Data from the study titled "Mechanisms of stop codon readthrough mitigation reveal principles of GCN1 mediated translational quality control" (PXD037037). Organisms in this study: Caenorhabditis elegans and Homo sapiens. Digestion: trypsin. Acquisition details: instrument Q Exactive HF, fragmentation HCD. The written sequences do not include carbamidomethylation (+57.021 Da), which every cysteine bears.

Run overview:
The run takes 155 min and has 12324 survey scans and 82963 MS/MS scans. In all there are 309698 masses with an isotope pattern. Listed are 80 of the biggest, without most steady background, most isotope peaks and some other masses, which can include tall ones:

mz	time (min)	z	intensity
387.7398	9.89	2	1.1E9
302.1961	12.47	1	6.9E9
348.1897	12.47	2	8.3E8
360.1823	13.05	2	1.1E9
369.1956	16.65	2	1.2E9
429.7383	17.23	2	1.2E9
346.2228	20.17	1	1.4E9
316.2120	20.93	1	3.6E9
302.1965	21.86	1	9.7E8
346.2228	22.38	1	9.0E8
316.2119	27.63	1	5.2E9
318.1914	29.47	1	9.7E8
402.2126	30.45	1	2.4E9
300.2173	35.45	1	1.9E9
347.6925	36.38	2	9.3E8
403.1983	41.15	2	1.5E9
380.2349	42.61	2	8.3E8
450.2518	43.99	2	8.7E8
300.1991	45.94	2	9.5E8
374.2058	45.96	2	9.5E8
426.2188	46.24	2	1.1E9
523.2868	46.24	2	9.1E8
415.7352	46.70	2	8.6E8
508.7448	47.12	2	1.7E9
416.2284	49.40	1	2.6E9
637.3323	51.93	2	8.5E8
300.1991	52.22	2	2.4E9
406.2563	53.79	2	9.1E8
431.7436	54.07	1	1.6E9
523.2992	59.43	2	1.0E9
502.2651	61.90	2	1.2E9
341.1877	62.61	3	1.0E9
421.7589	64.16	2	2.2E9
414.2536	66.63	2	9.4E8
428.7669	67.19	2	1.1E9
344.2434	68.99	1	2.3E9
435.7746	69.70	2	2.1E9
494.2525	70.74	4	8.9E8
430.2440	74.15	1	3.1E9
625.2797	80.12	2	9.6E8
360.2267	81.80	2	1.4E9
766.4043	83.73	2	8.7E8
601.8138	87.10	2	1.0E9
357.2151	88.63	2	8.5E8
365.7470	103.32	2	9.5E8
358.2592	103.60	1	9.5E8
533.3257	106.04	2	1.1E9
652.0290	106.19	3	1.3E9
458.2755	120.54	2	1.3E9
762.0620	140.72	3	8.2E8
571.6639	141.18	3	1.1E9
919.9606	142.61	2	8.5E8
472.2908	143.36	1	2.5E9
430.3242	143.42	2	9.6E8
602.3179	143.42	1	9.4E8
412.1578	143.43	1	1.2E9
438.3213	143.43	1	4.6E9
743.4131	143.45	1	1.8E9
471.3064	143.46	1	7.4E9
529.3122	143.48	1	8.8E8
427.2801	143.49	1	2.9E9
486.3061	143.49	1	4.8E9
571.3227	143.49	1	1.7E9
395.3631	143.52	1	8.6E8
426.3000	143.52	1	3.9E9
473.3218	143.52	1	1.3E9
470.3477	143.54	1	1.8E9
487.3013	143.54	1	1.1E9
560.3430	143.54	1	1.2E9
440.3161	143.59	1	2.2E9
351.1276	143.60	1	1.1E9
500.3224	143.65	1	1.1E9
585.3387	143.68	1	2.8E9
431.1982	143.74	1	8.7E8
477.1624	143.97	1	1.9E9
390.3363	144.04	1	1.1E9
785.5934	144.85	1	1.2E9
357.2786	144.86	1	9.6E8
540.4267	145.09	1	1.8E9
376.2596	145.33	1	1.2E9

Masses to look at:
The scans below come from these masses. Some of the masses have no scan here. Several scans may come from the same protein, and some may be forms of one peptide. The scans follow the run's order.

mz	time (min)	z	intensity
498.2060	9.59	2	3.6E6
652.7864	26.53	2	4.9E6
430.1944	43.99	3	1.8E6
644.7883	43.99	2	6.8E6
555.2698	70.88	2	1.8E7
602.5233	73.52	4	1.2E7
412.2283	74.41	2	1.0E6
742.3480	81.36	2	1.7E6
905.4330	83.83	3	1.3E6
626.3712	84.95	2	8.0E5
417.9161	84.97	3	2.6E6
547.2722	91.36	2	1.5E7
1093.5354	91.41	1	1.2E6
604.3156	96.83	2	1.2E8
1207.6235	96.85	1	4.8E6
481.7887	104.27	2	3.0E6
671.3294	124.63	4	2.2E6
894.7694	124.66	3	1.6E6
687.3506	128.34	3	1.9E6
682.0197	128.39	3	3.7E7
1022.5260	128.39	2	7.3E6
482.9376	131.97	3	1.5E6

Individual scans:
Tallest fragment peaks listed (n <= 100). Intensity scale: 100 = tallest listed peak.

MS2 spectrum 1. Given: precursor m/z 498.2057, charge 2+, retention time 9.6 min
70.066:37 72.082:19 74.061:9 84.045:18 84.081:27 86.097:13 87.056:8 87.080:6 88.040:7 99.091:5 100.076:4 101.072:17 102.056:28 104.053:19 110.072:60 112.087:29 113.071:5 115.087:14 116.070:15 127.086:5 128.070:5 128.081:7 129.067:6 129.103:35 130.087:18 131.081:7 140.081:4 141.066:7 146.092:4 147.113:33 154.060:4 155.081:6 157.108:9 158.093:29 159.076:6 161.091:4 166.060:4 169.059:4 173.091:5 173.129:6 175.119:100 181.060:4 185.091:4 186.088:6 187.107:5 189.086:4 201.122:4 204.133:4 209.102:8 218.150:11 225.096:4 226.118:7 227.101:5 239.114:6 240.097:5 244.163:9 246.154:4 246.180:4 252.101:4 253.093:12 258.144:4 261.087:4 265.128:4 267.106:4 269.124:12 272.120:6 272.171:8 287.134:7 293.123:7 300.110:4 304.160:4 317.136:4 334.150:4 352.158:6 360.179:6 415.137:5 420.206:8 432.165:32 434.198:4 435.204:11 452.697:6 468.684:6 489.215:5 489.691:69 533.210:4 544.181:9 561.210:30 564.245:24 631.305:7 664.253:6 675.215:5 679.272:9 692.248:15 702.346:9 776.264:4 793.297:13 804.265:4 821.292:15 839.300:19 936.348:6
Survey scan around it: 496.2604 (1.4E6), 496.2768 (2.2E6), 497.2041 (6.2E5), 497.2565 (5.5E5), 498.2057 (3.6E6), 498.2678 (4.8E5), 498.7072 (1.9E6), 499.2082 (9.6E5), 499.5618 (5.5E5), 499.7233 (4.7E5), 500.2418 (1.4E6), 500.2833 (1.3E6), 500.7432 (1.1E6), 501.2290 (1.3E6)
Candidate: RCDEMER
Reliability: 99%
Source protein: V-type proton ATPase 116 kDa subunit a 3 (vha-6, G5EGP4) (or a close relative)
Identified fragments: 175.119 (y1) | 304.160 (y2) | 435.204 (y3) | 564.245 (y4) | 679.272 (y5) | 839.300 (y6) | 317.136 (b2) | 432.165 (b3) | 561.210 (b4) | 692.248 (b5) | 821.292 (b6) | 157.108 (y1-H2O) | 158.093 (y1-NH3) | 287.134 (y2-NH3) | 300.110 (b2-NH3) | 415.137 (b3-NH3) | 544.181 (b4-NH3) | 675.215 (b5-NH3) | 804.265 (b6-NH3) | 664.253 (a5) | 793.297 (a6) | 489.691 (p-NH3 2+) | 84.045 (imm(E-H2O)) | 88.040 (imm(D)) | 102.056 (imm(E)) | 104.053 (imm(M)) | 112.087 (imm(R-NH3))

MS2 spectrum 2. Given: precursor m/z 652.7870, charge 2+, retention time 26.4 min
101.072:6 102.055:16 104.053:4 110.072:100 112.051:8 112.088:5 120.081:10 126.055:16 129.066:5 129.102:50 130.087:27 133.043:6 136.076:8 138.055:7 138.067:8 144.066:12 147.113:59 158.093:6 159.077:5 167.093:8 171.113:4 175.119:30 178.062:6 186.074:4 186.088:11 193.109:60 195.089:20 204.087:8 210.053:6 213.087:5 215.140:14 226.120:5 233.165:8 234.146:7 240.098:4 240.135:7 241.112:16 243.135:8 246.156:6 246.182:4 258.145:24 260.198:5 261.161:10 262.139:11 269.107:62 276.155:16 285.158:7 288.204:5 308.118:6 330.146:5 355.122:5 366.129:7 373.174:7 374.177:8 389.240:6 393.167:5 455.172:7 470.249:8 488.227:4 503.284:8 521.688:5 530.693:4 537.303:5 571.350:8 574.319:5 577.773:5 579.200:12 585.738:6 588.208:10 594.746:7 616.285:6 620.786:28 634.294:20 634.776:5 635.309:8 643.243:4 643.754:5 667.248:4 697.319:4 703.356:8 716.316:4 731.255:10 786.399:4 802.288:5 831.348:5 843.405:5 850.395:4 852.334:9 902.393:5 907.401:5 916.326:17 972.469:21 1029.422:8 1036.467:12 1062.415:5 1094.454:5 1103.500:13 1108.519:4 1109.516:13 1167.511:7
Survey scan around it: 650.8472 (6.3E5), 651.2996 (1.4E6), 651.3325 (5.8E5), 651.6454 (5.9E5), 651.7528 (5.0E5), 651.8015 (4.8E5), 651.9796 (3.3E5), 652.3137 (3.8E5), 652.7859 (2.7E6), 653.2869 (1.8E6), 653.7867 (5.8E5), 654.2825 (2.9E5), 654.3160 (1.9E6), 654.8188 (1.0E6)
Candidate: HMGEM[Oxidation]EANLEK
Reliability: 99%
Source protein: V-type proton ATPase 116 kDa subunit a 3 (vha-6, G5EGP4)
Identified fragments: 147.113 (y1) | 276.155 (y2) | 389.240 (y3) | 503.284 (y4) | 574.319 (y5) | 703.356 (y6) | 850.395 (y7) | 1036.467 (y9) | 1167.511 (y10) | 269.107 (b2) | 455.172 (b4) | 731.255 (b6) | 366.129 (b6 2+) | 802.288 (b7) | 916.326 (b8) | 1029.422 (b9) | 129.102 (y1-H2O) | 130.087 (y1-NH3) | 258.145 (y2-H2O) | 786.399 (y7-CH4SO) | 972.469 (y9-CH4SO) | 1103.500 (y10-CH4SO) | 308.118 (b3-H2O) | 667.248 (b6-CH4SO) | 852.334 (b8-CH4SO) | 1094.454 (b10-CH4SO) | 241.112 (a2) | 620.786 (p-CH4SO 2+) | 102.055 (imm(E)) | 104.053 (imm(M)) | 110.072 (imm(H))

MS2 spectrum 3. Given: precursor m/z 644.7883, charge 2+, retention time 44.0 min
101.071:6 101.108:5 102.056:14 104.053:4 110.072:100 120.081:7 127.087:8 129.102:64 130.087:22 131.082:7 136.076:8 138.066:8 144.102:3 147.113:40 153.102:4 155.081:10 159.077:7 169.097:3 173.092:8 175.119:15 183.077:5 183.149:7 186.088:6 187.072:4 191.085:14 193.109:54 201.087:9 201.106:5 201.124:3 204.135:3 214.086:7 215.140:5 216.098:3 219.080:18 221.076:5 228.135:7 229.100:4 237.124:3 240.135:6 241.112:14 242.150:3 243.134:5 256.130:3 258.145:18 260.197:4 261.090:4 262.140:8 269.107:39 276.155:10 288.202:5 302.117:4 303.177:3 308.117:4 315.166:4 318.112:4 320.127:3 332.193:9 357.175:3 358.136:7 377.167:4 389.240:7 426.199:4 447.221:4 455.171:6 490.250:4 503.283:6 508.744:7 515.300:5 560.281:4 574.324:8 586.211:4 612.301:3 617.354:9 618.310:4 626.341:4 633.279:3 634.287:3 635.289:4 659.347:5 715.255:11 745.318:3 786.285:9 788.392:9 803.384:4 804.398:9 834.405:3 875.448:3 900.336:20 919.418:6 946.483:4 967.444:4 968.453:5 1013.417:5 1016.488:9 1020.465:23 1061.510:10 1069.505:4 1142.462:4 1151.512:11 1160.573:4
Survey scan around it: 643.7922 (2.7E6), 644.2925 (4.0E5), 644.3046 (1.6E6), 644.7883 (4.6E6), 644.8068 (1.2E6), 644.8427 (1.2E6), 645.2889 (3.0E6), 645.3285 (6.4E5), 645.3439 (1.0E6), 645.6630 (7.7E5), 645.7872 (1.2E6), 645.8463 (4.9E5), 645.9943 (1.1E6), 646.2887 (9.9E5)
Relative to scan 2, this peptide measures about 16.00 Da lighter. Shared peaks include that scan's b2, b4, y1, y2, y3, y4 and y5. Shifted by that mass: that scan's b6 to 715.255, b7 to 786.285, b8 to 900.336, b9 to 1013.417, y7 to 834.405.
Candidate: HMGEMEANLEK
Reliability: 99%
Source protein: V-type proton ATPase 116 kDa subunit a 3 (vha-6, G5EGP4)
Identified fragments: 147.113 (y1) | 276.155 (y2) | 389.240 (y3) | 503.283 (y4) | 574.324 (y5) | 834.405 (y7) | 1020.465 (y9) | 1151.512 (y10) | 269.107 (b2) | 455.171 (b4) | 586.211 (b5) | 715.255 (b6) | 786.285 (b7) | 900.336 (b8) | 1013.417 (b9) | 1142.462 (b10) | 129.102 (y1-H2O) | 130.087 (y1-NH3) | 258.145 (y2-H2O) | 308.117 (b3-H2O) | 241.112 (a2) | 159.077 (int(GE-CO)) | 173.092 (int(EA-CO)) | 183.077 (int(EA-H2O)) | 186.088 (int(AN)) | 187.072 (int(GE)) | 201.087 (int(EA)) | 215.140 (int(LE-CO)) | 228.135 (int(NL)) | 243.134 (int(LE)) | 261.090 (int(EM)) | 318.112 (int(MGE)) | 357.175 (int(NLE)) | 101.108 (imm(K)) | 102.056 (imm(E)) | 104.053 (imm(M)) | 110.072 (imm(H))

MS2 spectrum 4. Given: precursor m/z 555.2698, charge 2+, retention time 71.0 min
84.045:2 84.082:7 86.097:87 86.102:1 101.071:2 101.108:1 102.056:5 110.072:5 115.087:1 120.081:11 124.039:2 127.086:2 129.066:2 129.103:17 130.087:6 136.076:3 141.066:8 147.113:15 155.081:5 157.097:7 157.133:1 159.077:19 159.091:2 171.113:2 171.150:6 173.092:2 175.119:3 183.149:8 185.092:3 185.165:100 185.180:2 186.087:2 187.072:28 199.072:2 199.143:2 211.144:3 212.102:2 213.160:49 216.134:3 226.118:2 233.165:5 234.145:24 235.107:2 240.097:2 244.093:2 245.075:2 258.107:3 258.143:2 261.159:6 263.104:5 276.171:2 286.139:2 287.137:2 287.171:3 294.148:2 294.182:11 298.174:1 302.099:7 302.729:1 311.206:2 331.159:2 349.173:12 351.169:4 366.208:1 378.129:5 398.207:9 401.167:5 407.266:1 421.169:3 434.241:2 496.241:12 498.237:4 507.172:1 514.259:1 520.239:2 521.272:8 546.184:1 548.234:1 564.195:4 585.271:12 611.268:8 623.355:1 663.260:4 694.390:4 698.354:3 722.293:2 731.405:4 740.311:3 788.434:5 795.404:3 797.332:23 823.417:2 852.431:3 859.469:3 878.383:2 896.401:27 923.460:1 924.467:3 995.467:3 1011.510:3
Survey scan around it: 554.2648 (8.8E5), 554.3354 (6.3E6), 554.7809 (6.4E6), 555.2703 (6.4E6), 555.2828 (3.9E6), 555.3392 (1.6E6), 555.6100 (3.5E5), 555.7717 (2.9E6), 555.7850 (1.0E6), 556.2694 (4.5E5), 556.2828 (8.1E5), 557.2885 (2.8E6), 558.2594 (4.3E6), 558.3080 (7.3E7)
Candidate: GEAGPISFGM[Oxidation]K
Reliability: 99%
Source protein: V-type proton ATPase 116 kDa subunit a 3 (vha-6, G5EGP4)
Identified fragments: 147.113 (y1) | 294.148 (y2) | 351.169 (y3) | 498.237 (y4) | 585.271 (y5) | 698.354 (y6) | 795.404 (y7) | 398.207 (y7 2+) | 852.431 (y8) | 923.460 (y9) | 187.072 (b2) | 258.107 (b3) | 129.103 (y1-H2O) | 130.087 (y1-NH3) | 287.171 (y3-CH4SO) | 434.241 (y4-CH4SO) | 521.272 (y5-CH4SO) | 731.405 (y7-CH4SO) | 366.208 (y7-CH4SO 2+) | 788.434 (y8-CH4SO) | 859.469 (y9-CH4SO) | 240.097 (b3-H2O) | 159.077 (a2) | 226.118 (int(AGP)) | 298.174 (int(PIS)) | 84.045 (imm(E-H2O)) | 84.082 (imm(K-NH3)) | 86.097 (imm(L/I)) | 101.108 (imm(K)) | 102.056 (imm(E)) | 120.081 (imm(F))
Probable second peptide in the scan: IVVGEDFDSK [z=2] - 213.160 (b2) | 234.145 (y2) | 349.173 (y3) | 496.241 (y4) | 611.268 (y5) | 740.311 (y6) | 797.332 (y7) | 896.401 (y8) | 995.467 (y9)

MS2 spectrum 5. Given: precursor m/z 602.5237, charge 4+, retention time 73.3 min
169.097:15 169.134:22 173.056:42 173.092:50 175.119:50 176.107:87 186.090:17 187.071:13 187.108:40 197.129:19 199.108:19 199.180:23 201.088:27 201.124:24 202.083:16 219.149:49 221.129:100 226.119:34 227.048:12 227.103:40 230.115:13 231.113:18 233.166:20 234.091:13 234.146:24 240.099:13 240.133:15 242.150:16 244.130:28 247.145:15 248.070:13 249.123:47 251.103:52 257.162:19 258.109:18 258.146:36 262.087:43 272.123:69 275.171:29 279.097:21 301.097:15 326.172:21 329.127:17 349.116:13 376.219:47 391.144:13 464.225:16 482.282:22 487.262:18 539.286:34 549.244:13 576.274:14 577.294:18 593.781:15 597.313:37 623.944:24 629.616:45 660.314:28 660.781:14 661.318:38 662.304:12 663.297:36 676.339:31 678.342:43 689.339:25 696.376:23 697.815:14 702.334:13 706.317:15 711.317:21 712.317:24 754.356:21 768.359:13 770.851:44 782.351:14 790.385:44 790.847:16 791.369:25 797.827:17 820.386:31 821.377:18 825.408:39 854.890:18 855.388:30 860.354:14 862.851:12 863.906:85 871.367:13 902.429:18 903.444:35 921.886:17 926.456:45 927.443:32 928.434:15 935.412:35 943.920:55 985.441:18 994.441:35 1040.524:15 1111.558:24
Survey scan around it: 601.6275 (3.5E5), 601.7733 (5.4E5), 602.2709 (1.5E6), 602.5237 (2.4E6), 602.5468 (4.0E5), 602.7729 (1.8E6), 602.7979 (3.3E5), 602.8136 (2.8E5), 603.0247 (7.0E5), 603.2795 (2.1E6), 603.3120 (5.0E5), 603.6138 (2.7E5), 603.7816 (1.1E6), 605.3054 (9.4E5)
Candidate: no confident match

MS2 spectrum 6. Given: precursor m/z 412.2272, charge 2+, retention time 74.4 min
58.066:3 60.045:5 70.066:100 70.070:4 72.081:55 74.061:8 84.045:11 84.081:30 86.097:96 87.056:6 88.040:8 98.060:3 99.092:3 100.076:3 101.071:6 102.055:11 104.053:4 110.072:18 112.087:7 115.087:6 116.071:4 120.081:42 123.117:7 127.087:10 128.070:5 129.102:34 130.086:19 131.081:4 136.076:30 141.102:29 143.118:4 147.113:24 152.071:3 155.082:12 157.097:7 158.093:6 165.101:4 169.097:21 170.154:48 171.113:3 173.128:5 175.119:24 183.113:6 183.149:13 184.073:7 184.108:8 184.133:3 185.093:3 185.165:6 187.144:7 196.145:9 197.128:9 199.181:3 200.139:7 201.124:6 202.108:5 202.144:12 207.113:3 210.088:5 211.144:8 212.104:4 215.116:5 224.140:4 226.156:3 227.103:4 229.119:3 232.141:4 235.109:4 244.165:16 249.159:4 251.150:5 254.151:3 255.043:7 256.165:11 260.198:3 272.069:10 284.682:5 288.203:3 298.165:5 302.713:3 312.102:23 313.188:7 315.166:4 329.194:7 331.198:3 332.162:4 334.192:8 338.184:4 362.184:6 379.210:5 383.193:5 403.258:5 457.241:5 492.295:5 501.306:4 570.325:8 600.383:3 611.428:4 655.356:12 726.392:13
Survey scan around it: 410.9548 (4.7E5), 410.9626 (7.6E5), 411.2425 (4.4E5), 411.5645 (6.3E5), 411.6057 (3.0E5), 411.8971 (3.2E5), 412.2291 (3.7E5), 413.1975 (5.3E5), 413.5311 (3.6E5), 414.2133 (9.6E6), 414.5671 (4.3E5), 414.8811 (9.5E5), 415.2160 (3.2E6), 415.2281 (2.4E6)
Candidate: PAYIFGR
Reliability: 90%
Source protein: V-type proton ATPase 116 kDa subunit a 3 (vha-6, G5EGP4)
Identified fragments: 175.119 (y1) | 232.141 (y2) | 379.210 (y3) | 492.295 (y4) | 655.356 (y5) | 726.392 (y6) | 169.097 (b2) | 332.162 (b3) | 158.093 (y1-NH3) | 215.116 (y2-NH3) | 362.184 (y3-NH3) | 141.102 (a2) | 70.066 (imm(P)) | 86.097 (imm(L/I)) | 112.087 (imm(R-NH3)) | 120.081 (imm(F)) | 136.076 (imm(Y))

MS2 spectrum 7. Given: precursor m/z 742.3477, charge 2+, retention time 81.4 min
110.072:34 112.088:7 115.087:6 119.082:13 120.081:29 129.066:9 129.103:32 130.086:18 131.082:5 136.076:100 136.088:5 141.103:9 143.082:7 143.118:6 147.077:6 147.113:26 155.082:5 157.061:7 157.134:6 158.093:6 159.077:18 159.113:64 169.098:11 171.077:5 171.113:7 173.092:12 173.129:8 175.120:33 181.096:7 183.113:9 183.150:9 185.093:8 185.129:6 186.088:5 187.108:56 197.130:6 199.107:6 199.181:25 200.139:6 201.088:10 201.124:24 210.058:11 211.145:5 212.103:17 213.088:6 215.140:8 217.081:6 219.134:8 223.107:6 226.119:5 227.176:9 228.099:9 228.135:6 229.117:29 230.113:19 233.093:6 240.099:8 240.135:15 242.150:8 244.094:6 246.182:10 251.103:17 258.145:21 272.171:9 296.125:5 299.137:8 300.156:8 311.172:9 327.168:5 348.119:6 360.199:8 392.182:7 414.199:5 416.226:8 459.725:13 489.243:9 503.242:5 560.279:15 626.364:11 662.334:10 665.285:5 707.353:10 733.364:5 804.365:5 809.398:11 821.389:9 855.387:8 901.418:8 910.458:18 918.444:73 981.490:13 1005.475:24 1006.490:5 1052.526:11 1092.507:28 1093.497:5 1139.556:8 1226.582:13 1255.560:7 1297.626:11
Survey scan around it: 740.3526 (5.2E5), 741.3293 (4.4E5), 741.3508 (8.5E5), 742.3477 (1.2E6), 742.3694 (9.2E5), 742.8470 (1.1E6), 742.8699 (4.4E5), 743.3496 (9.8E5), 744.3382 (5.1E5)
Candidate: LDYSSPNFAENAR
Reliability: 99%
Source protein: Uncharacterized protein E02H1.5 (E02H1.5, Q09526)
Identified fragments: 175.120 (y1) | 360.199 (y3) | 489.243 (y4) | 560.279 (y5) | 707.353 (y6) | 821.389 (y7) | 918.444 (y8) | 459.725 (y8 2+) | 1005.475 (y9) | 503.242 (y9 2+) | 1092.507 (y10) | 1255.560 (y11) | 229.117 (b2) | 392.182 (b3) | 158.093 (y1-NH3) | 804.365 (y7-NH3) | 901.418 (y8-NH3) | 201.124 (a2) | 299.137 (int(SPN)) | 112.088 (imm(R-NH3)) | 120.081 (imm(F)) | 136.076 (imm(Y))

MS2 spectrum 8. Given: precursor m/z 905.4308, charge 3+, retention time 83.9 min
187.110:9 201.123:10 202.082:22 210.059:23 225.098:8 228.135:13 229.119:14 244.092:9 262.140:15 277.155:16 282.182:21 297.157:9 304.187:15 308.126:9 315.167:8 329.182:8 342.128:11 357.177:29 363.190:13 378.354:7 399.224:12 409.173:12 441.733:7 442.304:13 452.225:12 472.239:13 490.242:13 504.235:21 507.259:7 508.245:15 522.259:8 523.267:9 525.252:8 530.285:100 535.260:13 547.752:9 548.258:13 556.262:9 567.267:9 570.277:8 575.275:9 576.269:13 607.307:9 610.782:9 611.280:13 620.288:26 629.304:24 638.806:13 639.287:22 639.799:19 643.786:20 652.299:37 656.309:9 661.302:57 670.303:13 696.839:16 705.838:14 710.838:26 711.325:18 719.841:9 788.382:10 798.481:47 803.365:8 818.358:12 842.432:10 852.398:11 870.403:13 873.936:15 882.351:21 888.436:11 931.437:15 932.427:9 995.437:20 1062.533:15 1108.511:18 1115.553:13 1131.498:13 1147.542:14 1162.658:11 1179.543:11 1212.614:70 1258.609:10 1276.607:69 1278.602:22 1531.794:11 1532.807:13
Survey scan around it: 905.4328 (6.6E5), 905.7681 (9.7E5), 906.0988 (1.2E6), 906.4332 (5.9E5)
Candidate: NSLHM[Oxidation]GTIHSGSTVPAILNEM[Oxidation]ETDK
Reliability: 99%
Source protein: V-type proton ATPase 116 kDa subunit a 3 (vha-6, G5EGP4)
Identified fragments: 262.140 (y2) | 363.190 (y3) | 882.351 (y7) | 995.437 (y8) | 1108.511 (y9) | 1179.543 (y10) | 1276.607 (y11) | 638.806 (y11 2+) | 202.082 (b2) | 315.167 (b3) | 452.225 (b4) | 870.403 (b8) | 504.235 (b9 2+) | 547.752 (b10 2+) | 576.269 (b11 2+) | 670.303 (b13 2+) | 719.841 (b14 2+) | 931.437 (y8-CH4SO) | 1115.553 (y10-CH4SO) | 1212.614 (y11-CH4SO) | 1258.609 (y11-H2O) | 297.157 (b3-H2O) | 535.260 (b5-CH4SO) | 852.398 (b8-H2O) | 567.267 (b11-H2O 2+) | 610.782 (b12-H2O 2+) | 611.280 (b12-NH3 2+) | 661.302 (b13-H2O 2+) | 710.838 (b14-H2O 2+) | 711.325 (b14-NH3 2+) | 282.182 (int(PAI)) | 357.177 (int(LNE))

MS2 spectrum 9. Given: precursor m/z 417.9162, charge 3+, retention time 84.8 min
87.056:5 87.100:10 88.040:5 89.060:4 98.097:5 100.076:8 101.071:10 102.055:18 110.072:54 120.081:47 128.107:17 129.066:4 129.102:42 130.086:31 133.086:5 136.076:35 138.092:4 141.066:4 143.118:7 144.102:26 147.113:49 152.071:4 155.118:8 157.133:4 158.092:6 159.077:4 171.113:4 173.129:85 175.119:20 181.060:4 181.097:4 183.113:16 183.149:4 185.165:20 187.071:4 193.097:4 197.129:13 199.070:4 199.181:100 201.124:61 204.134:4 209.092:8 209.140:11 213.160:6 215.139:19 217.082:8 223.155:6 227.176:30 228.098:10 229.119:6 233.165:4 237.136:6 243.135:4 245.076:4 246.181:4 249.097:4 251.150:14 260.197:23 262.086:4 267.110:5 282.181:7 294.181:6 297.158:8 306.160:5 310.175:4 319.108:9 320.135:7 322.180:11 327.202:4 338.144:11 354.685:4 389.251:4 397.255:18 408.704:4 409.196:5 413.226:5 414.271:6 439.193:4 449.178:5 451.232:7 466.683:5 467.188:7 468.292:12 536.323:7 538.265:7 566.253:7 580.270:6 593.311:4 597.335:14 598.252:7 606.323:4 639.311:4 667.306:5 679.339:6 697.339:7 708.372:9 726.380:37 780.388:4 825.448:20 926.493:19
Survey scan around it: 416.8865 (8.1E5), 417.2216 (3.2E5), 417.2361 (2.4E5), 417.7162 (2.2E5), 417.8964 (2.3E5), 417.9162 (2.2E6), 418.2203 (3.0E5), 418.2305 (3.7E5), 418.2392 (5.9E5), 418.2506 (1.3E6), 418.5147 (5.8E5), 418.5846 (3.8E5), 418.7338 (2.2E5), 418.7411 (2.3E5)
Candidate: LIVTVEEAHLK
Reliability: 99%
Source protein: Uncharacterized protein E02H1.5 (E02H1.5, Q09526)
Identified fragments: 147.113 (y1) | 260.197 (y2) | 397.255 (y3) | 468.292 (y4) | 597.335 (y5) | 726.380 (y6) | 825.448 (y7) | 413.226 (y7 2+) | 926.493 (y8) | 227.176 (b2) | 129.102 (y1-H2O) | 130.086 (y1-NH3) | 708.372 (y6-H2O) | 354.685 (y6-H2O 2+) | 199.181 (a2) | 320.135 (int(EAH-H2O)) | 338.144 (int(EAH)) | 451.232 (int(EAHL)) | 467.188 (int(EEAH)) | 102.055 (imm(E)) | 110.072 (imm(H))

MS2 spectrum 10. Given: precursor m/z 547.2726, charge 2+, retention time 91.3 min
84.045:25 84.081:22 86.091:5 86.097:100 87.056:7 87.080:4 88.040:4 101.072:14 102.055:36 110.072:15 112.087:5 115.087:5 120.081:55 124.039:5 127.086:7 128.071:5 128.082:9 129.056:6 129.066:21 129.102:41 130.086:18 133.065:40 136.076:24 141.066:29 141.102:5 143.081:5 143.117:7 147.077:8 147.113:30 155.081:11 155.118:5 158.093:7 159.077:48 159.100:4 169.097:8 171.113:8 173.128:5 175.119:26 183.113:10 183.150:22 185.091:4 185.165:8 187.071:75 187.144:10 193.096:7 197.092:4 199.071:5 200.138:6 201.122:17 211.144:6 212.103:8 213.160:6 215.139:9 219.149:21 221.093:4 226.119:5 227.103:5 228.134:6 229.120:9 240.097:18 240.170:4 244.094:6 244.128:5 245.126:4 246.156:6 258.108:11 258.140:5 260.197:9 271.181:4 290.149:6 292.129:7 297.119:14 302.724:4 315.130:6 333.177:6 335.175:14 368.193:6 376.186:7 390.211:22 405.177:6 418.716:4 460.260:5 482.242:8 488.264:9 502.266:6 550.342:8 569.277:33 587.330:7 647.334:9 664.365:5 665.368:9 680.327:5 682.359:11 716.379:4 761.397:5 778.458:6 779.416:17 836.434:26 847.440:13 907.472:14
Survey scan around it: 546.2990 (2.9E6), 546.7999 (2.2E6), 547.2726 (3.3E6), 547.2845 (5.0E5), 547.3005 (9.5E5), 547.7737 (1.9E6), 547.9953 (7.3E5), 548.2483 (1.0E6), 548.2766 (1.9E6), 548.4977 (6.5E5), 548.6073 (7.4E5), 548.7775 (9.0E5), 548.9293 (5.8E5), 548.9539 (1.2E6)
Compared with scan 4, this peptide measures about 15.99 Da lighter. Shared peaks include that scan's b2, b3 and y1. Moved by the same mass: that scan's y3 to 335.175, y4 to 482.242, y5 to 569.277, y6 to 682.359, y7 to 779.416.
Candidate: GEAGPISFGMK
Reliability: 99%
Source protein: V-type proton ATPase 116 kDa subunit a 3 (vha-6, G5EGP4)
Identified fragments: 147.113 (y1) | 335.175 (y3) | 482.242 (y4) | 569.277 (y5) | 682.359 (y6) | 779.416 (y7) | 390.211 (y7 2+) | 836.434 (y8) | 418.716 (y8 2+) | 907.472 (y9) | 187.071 (b2) | 258.108 (b3) | 315.130 (b4) | 129.102 (y1-H2O) | 130.086 (y1-NH3) | 761.397 (y7-H2O) | 240.097 (b3-H2O) | 297.119 (b4-H2O) | 159.077 (a2) | 101.072 (int(AG-CO)) | 127.086 (int(GP-CO)) | 129.066 (int(AG)) | 155.081 (int(GP)) | 173.128 (int(IS-CO)) | 183.113 (int(IS-H2O)) | 183.150 (int(PI-CO)) | 201.122 (int(IS)) | 211.144 (int(PI)) | 226.119 (int(AGP)) | 292.129 (int(SFG)) | 502.266 (int(PISFG)) | 84.045 (imm(E-H2O)) | 84.081 (imm(K-NH3)) | 86.097 (imm(L/I)) | 102.055 (imm(E)) | 120.081 (imm(F))

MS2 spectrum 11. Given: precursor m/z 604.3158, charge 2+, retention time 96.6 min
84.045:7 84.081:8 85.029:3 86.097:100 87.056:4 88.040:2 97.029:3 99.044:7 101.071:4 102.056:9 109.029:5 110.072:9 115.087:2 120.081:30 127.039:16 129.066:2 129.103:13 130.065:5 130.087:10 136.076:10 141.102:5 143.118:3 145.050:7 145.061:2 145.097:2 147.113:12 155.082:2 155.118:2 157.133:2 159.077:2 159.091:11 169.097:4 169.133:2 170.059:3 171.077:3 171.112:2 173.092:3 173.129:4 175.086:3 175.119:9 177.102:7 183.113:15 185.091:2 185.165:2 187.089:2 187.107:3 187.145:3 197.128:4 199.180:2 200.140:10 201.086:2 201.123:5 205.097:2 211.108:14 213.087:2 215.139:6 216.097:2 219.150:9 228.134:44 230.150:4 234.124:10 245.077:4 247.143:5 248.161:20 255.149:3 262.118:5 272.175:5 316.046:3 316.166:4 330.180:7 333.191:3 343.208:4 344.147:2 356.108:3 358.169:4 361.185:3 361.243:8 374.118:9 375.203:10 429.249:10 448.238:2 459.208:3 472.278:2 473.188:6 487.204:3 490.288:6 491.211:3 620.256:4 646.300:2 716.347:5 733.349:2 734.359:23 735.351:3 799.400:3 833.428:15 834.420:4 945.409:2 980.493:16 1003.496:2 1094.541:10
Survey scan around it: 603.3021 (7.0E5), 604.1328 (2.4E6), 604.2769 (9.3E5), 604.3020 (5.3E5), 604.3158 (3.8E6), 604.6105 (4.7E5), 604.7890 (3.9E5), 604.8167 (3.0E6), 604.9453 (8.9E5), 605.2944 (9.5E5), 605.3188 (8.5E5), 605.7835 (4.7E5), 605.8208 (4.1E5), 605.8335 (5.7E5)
Candidate: INFVEDEITK
Reliability: 99%
Source protein: V-type proton ATPase 116 kDa subunit a 3 (vha-6, G5EGP4)
Identified fragments: 147.113 (y1) | 248.161 (y2) | 361.243 (y3) | 490.288 (y4) | 734.359 (y6) | 833.428 (y7) | 980.493 (y8) | 1094.541 (y9) | 228.134 (b2) | 375.203 (b3) | 129.103 (y1-H2O) | 130.087 (y1-NH3) | 230.150 (y2-H2O) | 472.278 (y4-H2O) | 716.347 (y6-H2O) | 211.108 (b2-NH3) | 200.140 (a2) | 187.145 (int(IT-CO)) | 197.128 (int(IT-H2O)) | 215.139 (int(IT)) | 219.150 (int(FV-CO)) | 234.124 (int(NF-CO)) | 245.077 (int(ED)) | 247.143 (int(FV)) | 262.118 (int(NF)) | 344.147 (int(VED)) | 356.108 (int(EDE-H2O)) | 361.185 (int(NFV)) | 374.118 (int(EDE)) | 459.208 (int(DEIT)) | 473.188 (int(VEDE)) | 487.204 (int(EDEI)) | 491.211 (int(FVED)) | 84.045 (imm(E-H2O)) | 84.081 (imm(K-NH3)) | 86.097 (imm(L/I)) | 87.056 (imm(N)) | 88.040 (imm(D)) | 102.056 (imm(E)) | 120.081 (imm(F))

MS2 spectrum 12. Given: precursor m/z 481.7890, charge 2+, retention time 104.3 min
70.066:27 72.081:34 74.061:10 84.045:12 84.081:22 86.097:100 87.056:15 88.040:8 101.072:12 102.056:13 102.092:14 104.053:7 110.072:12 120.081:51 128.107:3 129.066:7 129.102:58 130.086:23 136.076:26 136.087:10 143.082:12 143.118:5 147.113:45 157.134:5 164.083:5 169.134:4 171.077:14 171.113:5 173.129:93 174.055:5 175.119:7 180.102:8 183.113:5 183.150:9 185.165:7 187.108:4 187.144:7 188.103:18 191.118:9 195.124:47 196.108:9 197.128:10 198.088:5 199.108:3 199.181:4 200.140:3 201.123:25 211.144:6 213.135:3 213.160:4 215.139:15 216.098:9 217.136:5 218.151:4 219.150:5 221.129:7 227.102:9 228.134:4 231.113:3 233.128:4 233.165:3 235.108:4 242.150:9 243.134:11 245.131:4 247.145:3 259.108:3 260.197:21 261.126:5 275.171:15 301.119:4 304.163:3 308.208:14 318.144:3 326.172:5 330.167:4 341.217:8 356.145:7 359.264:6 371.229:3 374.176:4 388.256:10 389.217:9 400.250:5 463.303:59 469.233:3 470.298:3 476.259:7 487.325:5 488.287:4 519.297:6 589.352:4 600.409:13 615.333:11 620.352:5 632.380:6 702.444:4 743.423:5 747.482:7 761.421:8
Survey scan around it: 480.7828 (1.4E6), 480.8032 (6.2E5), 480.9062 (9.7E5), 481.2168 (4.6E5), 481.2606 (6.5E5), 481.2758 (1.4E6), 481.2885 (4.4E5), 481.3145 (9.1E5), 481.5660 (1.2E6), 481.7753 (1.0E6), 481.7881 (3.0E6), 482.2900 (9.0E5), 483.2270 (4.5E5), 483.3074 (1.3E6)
Candidate: NTFLQVIK
Reliability: 95%
Source protein: glucuronosyltransferase (ugt-19, Q9TYY5)
Identified fragments: 147.113 (y1) | 260.197 (y2) | 359.264 (y3) | 487.325 (y4) | 600.409 (y5) | 747.482 (y6) | 216.098 (b2) | 129.102 (y1-H2O) | 130.086 (y1-NH3) | 470.298 (y4-NH3) | 198.088 (b2-H2O) | 87.056 (a1) | 188.103 (a2) | 341.217 (int(LQV)) | 389.217 (int(FLQ)) | 488.287 (int(FLQV)) | 72.081 (imm(V)) | 74.061 (imm(T)) | 84.045 (imm(Q-NH3)) | 84.081 (imm(K-NH3)) | 86.097 (imm(L/I)) | 101.072 (imm(Q)) | 120.081 (imm(F))

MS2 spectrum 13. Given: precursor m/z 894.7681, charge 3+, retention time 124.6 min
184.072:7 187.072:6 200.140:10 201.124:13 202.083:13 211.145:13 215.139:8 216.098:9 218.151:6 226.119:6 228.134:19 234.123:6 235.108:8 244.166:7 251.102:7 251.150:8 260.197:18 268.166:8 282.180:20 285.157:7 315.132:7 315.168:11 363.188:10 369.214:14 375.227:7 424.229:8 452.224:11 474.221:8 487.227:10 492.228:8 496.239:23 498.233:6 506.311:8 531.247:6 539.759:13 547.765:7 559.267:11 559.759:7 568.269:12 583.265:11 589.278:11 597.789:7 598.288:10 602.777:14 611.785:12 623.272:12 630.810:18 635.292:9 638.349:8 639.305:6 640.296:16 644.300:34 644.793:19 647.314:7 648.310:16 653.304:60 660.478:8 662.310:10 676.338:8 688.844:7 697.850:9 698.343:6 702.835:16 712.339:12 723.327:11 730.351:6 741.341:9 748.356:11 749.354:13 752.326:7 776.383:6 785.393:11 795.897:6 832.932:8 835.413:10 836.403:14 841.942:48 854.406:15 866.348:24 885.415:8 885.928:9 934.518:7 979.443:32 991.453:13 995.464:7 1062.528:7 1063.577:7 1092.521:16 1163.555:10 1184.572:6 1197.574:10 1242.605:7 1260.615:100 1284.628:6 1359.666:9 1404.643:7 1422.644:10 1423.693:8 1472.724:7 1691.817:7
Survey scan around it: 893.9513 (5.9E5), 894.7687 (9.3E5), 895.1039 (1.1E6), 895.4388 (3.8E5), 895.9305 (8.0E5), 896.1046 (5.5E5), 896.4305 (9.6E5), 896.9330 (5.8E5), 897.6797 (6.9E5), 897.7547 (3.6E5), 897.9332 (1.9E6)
Relative to scan 8, this peptide measures about 31.99 Da lighter. The peaks in common include that scan's b2, b3, b4 and y3.
Candidate: NSLHMGTIHSGSTVPAILNEMETDK
Reliability: 99%
Source protein: V-type proton ATPase 116 kDa subunit a 3 (vha-6, G5EGP4)
Identified fragments: 363.188 (y3) | 492.228 (y4) | 623.272 (y5) | 752.326 (y6) | 866.348 (y7) | 979.443 (y8) | 1092.521 (y9) | 1163.555 (y10) | 1260.615 (y11) | 630.810 (y11 2+) | 1359.666 (y12) | 1691.817 (y16) | 1184.572 (y22 2+) | 1284.628 (y24 2+) | 202.083 (b2) | 315.168 (b3) | 452.224 (b4) | 583.265 (b5) | 640.296 (b6) | 741.341 (b7) | 854.406 (b8) | 496.239 (b9 2+) | 539.759 (b10 2+) | 568.269 (b11 2+) | 611.785 (b12 2+) | 662.310 (b13 2+) | 795.897 (b16 2+) | 474.221 (y4-H2O) | 1242.605 (y11-H2O) | 184.072 (b2-H2O) | 723.327 (b7-H2O) | 836.403 (b8-H2O) | 531.247 (b10-NH3 2+) | 559.267 (b11-H2O 2+) | 559.759 (b11-NH3 2+) | 602.777 (b12-H2O 2+) | 653.304 (b13-H2O 2+) | 1404.643 (b14-H2O) | 702.835 (b14-H2O 2+) | 424.229 (a4) | 200.140 (int(LN-CO)) | 201.124 (int(SL)) | 215.139 (int(TI)) | 228.134 (int(LN)) | 251.150 (int(LH)) | 268.166 (int(VPA)) | 282.180 (int(PAI)) | 369.214 (int(TVPA)) | 638.349 (int(PAILNE))

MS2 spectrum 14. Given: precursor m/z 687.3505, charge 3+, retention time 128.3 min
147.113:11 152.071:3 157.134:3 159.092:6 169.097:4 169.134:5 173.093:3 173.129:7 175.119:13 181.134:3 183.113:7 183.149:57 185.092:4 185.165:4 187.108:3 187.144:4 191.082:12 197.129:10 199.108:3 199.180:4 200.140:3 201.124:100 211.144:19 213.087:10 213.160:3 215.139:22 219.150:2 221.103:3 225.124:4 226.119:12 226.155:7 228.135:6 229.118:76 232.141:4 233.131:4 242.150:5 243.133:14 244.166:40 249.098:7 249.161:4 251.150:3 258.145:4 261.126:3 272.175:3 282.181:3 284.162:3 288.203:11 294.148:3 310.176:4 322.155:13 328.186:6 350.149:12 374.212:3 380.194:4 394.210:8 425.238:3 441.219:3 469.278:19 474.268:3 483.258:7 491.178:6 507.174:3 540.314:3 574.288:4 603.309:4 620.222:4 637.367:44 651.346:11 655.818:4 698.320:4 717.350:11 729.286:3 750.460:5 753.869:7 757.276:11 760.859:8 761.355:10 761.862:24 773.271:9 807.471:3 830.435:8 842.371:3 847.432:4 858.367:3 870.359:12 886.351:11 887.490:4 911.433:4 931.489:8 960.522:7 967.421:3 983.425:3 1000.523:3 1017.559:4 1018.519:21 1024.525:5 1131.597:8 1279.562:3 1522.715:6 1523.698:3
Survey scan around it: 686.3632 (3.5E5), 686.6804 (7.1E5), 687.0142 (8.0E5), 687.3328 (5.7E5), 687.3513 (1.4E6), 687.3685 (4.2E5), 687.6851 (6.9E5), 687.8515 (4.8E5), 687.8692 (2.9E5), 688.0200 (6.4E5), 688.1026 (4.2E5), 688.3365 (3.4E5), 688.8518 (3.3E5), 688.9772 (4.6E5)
Candidate: DLVPIPDYDEH[Oxidation]IPAPQPK
Reliability: 65%
Other possibilities: DLVPIP[Oxidation]DYDEHIPAPQPK - 5%; none of these - 30%
Same sequence; the site is what is uncertain.
Source protein: V-type proton ATPase 116 kDa subunit a 3 (vha-6, G5EGP4), if the peptide is right
Identified fragments (first sequence): 147.113 (y1) | 244.166 (y2) | 469.278 (y4) | 540.314 (y5) | 637.367 (y6) | 574.288 (y10 2+) | 655.818 (y11 2+) | 1522.715 (y13) | 761.862 (y13 2+) | 229.118 (b2) | 328.186 (b3) | 425.238 (b4) | 760.859 (b13 2+) | 226.155 (y2-H2O) | 310.176 (b3-H2O) | 201.124 (a2) | 282.181 (int(IPA)) | 394.210 (int(PAPQ)) | 491.178 (int(PDYD)) | 620.222 (int(PDYDE)) | 773.271 (int(PDYDEH[Oxidation])) | 761.355 (b13 2+ M+1)

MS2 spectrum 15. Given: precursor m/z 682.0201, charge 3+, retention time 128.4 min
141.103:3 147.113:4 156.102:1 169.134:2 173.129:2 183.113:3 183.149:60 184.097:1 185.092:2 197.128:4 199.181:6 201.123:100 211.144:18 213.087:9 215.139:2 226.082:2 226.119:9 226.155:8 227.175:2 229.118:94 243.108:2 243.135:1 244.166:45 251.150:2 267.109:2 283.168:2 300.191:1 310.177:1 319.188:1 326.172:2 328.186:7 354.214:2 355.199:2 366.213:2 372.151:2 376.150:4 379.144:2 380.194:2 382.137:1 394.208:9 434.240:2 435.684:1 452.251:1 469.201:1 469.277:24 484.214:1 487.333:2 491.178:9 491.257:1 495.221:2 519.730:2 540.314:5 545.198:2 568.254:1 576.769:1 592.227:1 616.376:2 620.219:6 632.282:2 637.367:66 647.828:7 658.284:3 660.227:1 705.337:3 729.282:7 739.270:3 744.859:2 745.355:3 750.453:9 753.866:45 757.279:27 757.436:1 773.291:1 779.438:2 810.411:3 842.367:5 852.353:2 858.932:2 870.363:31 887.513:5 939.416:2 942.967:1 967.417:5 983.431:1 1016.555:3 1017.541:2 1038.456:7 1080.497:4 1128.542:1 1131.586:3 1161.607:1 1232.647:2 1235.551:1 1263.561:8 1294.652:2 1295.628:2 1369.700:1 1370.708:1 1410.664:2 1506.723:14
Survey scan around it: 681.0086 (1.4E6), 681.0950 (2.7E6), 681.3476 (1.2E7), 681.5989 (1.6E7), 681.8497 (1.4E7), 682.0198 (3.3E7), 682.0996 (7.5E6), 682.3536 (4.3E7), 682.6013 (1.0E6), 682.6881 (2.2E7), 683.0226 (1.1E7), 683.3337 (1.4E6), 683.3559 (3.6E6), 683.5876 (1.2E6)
Candidate: DLVPIPDYDEHIPAPQPK
Reliability: 99%
Source protein: V-type proton ATPase 116 kDa subunit a 3 (vha-6, G5EGP4)
Identified fragments: 147.113 (y1) | 244.166 (y2) | 469.277 (y4) | 540.314 (y5) | 637.367 (y6) | 319.188 (y6 2+) | 750.453 (y7) | 887.513 (y8) | 1016.555 (y9) | 1131.586 (y10) | 1294.652 (y11) | 647.828 (y11 2+) | 705.337 (y12 2+) | 1506.723 (y13) | 753.866 (y13 2+) | 810.411 (y14 2+) | 858.932 (y15 2+) | 229.118 (b2) | 328.186 (b3) | 226.155 (y2-H2O) | 354.214 (y3-H2O) | 355.199 (y3-NH3) | 452.251 (y4-NH3) | 744.859 (y13-H2O 2+) | 745.355 (y13-NH3 2+) | 310.177 (b3-H2O) | 201.123 (a2) | 300.191 (a3) | 169.134 (int(VP-CO)) | 183.149 (int(PI-CO)) | 185.092 (int(PD-CO)) | 197.128 (int(VP)) | 211.144 (int(PI)) | 213.087 (int(PD)) | 226.119 (int(PQ)) | 251.150 (int(HI)) | 267.109 (int(EH)) | 326.172 (int(IPD)) | 376.150 (int(PDY)) | 380.194 (int(EHI)) | 382.137 (int(DEH)) | 394.208 (int(PAPQ)) | 491.178 (int(PDYD)) | 495.221 (int(DEHI)) | 545.198 (int(YDEH)) | 620.219 (int(PDYDE)) | 757.279 (int(PDYDEH))

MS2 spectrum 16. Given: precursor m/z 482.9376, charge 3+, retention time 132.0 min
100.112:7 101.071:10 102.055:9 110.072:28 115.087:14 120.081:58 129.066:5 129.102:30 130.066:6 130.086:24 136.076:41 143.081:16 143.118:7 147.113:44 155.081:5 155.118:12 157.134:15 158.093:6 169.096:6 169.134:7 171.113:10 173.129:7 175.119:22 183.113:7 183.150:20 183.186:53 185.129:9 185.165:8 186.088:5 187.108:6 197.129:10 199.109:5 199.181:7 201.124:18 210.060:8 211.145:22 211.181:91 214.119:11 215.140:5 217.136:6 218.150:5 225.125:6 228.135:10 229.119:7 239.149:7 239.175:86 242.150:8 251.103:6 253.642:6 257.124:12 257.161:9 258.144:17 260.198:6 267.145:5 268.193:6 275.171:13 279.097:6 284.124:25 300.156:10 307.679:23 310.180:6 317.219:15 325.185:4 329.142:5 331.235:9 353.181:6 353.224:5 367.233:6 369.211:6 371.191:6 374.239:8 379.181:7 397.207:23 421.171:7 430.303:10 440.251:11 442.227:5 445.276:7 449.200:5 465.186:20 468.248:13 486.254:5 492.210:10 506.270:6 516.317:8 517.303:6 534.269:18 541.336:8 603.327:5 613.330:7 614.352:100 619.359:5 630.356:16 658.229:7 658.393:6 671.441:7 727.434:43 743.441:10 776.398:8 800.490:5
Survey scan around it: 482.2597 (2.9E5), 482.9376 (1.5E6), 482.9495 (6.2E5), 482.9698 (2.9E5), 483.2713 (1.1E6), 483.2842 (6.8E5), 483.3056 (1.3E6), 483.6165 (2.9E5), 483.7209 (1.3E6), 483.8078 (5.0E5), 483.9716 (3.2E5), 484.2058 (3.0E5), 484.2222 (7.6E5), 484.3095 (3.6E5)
Candidate: AAAIDYVLNAAVQK
Reliability: 99%
Source protein: Uncharacterized protein E02H1.5 (E02H1.5, Q09526)
Identified fragments: 147.113 (y1) | 275.171 (y2) | 374.239 (y3) | 445.276 (y4) | 516.317 (y5) | 630.356 (y6) | 743.441 (y7) | 143.081 (b2) | 214.119 (b3) | 442.227 (b5) | 129.102 (y1-H2O) | 130.086 (y1-NH3) | 257.161 (y2-H2O) | 258.144 (y2-NH3) | 613.330 (y6-NH3) | 115.087 (a2) | 101.071 (imm(Q)) | 136.076 (imm(Y))

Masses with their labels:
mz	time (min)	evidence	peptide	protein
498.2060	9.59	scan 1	RCDEMER	vha-6 (or a close relative)
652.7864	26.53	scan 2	HMGEM[Oxidation]EANLEK	vha-6
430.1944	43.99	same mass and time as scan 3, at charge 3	HMGEMEANLEK	vha-6
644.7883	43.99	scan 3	HMGEMEANLEK	vha-6
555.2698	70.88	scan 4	GEAGPISFGM[Oxidation]K	vha-6
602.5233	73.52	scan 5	unlabelled	-
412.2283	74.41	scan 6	PAYIFGR	vha-6
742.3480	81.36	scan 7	LDYSSPNFAENAR	E02H1.5
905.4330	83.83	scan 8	NSLHM[Oxidation]GTIHSGSTVPAILNEM[Oxidation]ETDK	vha-6
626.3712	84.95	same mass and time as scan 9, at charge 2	LIVTVEEAHLK	E02H1.5
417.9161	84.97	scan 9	LIVTVEEAHLK	E02H1.5
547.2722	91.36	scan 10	GEAGPISFGMK	vha-6
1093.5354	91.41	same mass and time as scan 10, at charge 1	GEAGPISFGMK	vha-6
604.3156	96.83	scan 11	INFVEDEITK	vha-6
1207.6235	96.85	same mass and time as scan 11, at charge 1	INFVEDEITK	vha-6
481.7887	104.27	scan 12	NTFLQVIK	ugt-19
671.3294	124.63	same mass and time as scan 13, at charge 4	NSLHMGTIHSGSTVPAILNEMETDK	vha-6
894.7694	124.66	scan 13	NSLHMGTIHSGSTVPAILNEMETDK	vha-6
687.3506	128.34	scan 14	DLVPIPDYDEH[Oxidation]IPAPQPK (uncertain)	vha-6, if the peptide is right
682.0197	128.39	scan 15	DLVPIPDYDEHIPAPQPK	vha-6
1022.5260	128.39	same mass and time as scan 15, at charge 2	DLVPIPDYDEHIPAPQPK	vha-6
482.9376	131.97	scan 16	AAAIDYVLNAAVQK	E02H1.5

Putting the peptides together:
- Scans 1, 2, 3, 4, 6, 8, 10, 11, 13 and 15: 7 peptides of V-type proton ATPase 116 kDa subunit a 3 (vha-6, G5EGP4). These scans cover residues 57-63, 65-103, 157-167, 346-370 and 617-623 of its 865 residues. 1 of the peptides could also come from a close relative. Scan 14 may belong here too.
- Scans 7, 9 and 16: 3 peptides of Uncharacterized protein E02H1.5 (E02H1.5, Q09526). These scans cover residues 27-37, 76-89 and 126-138 of its 253 residues.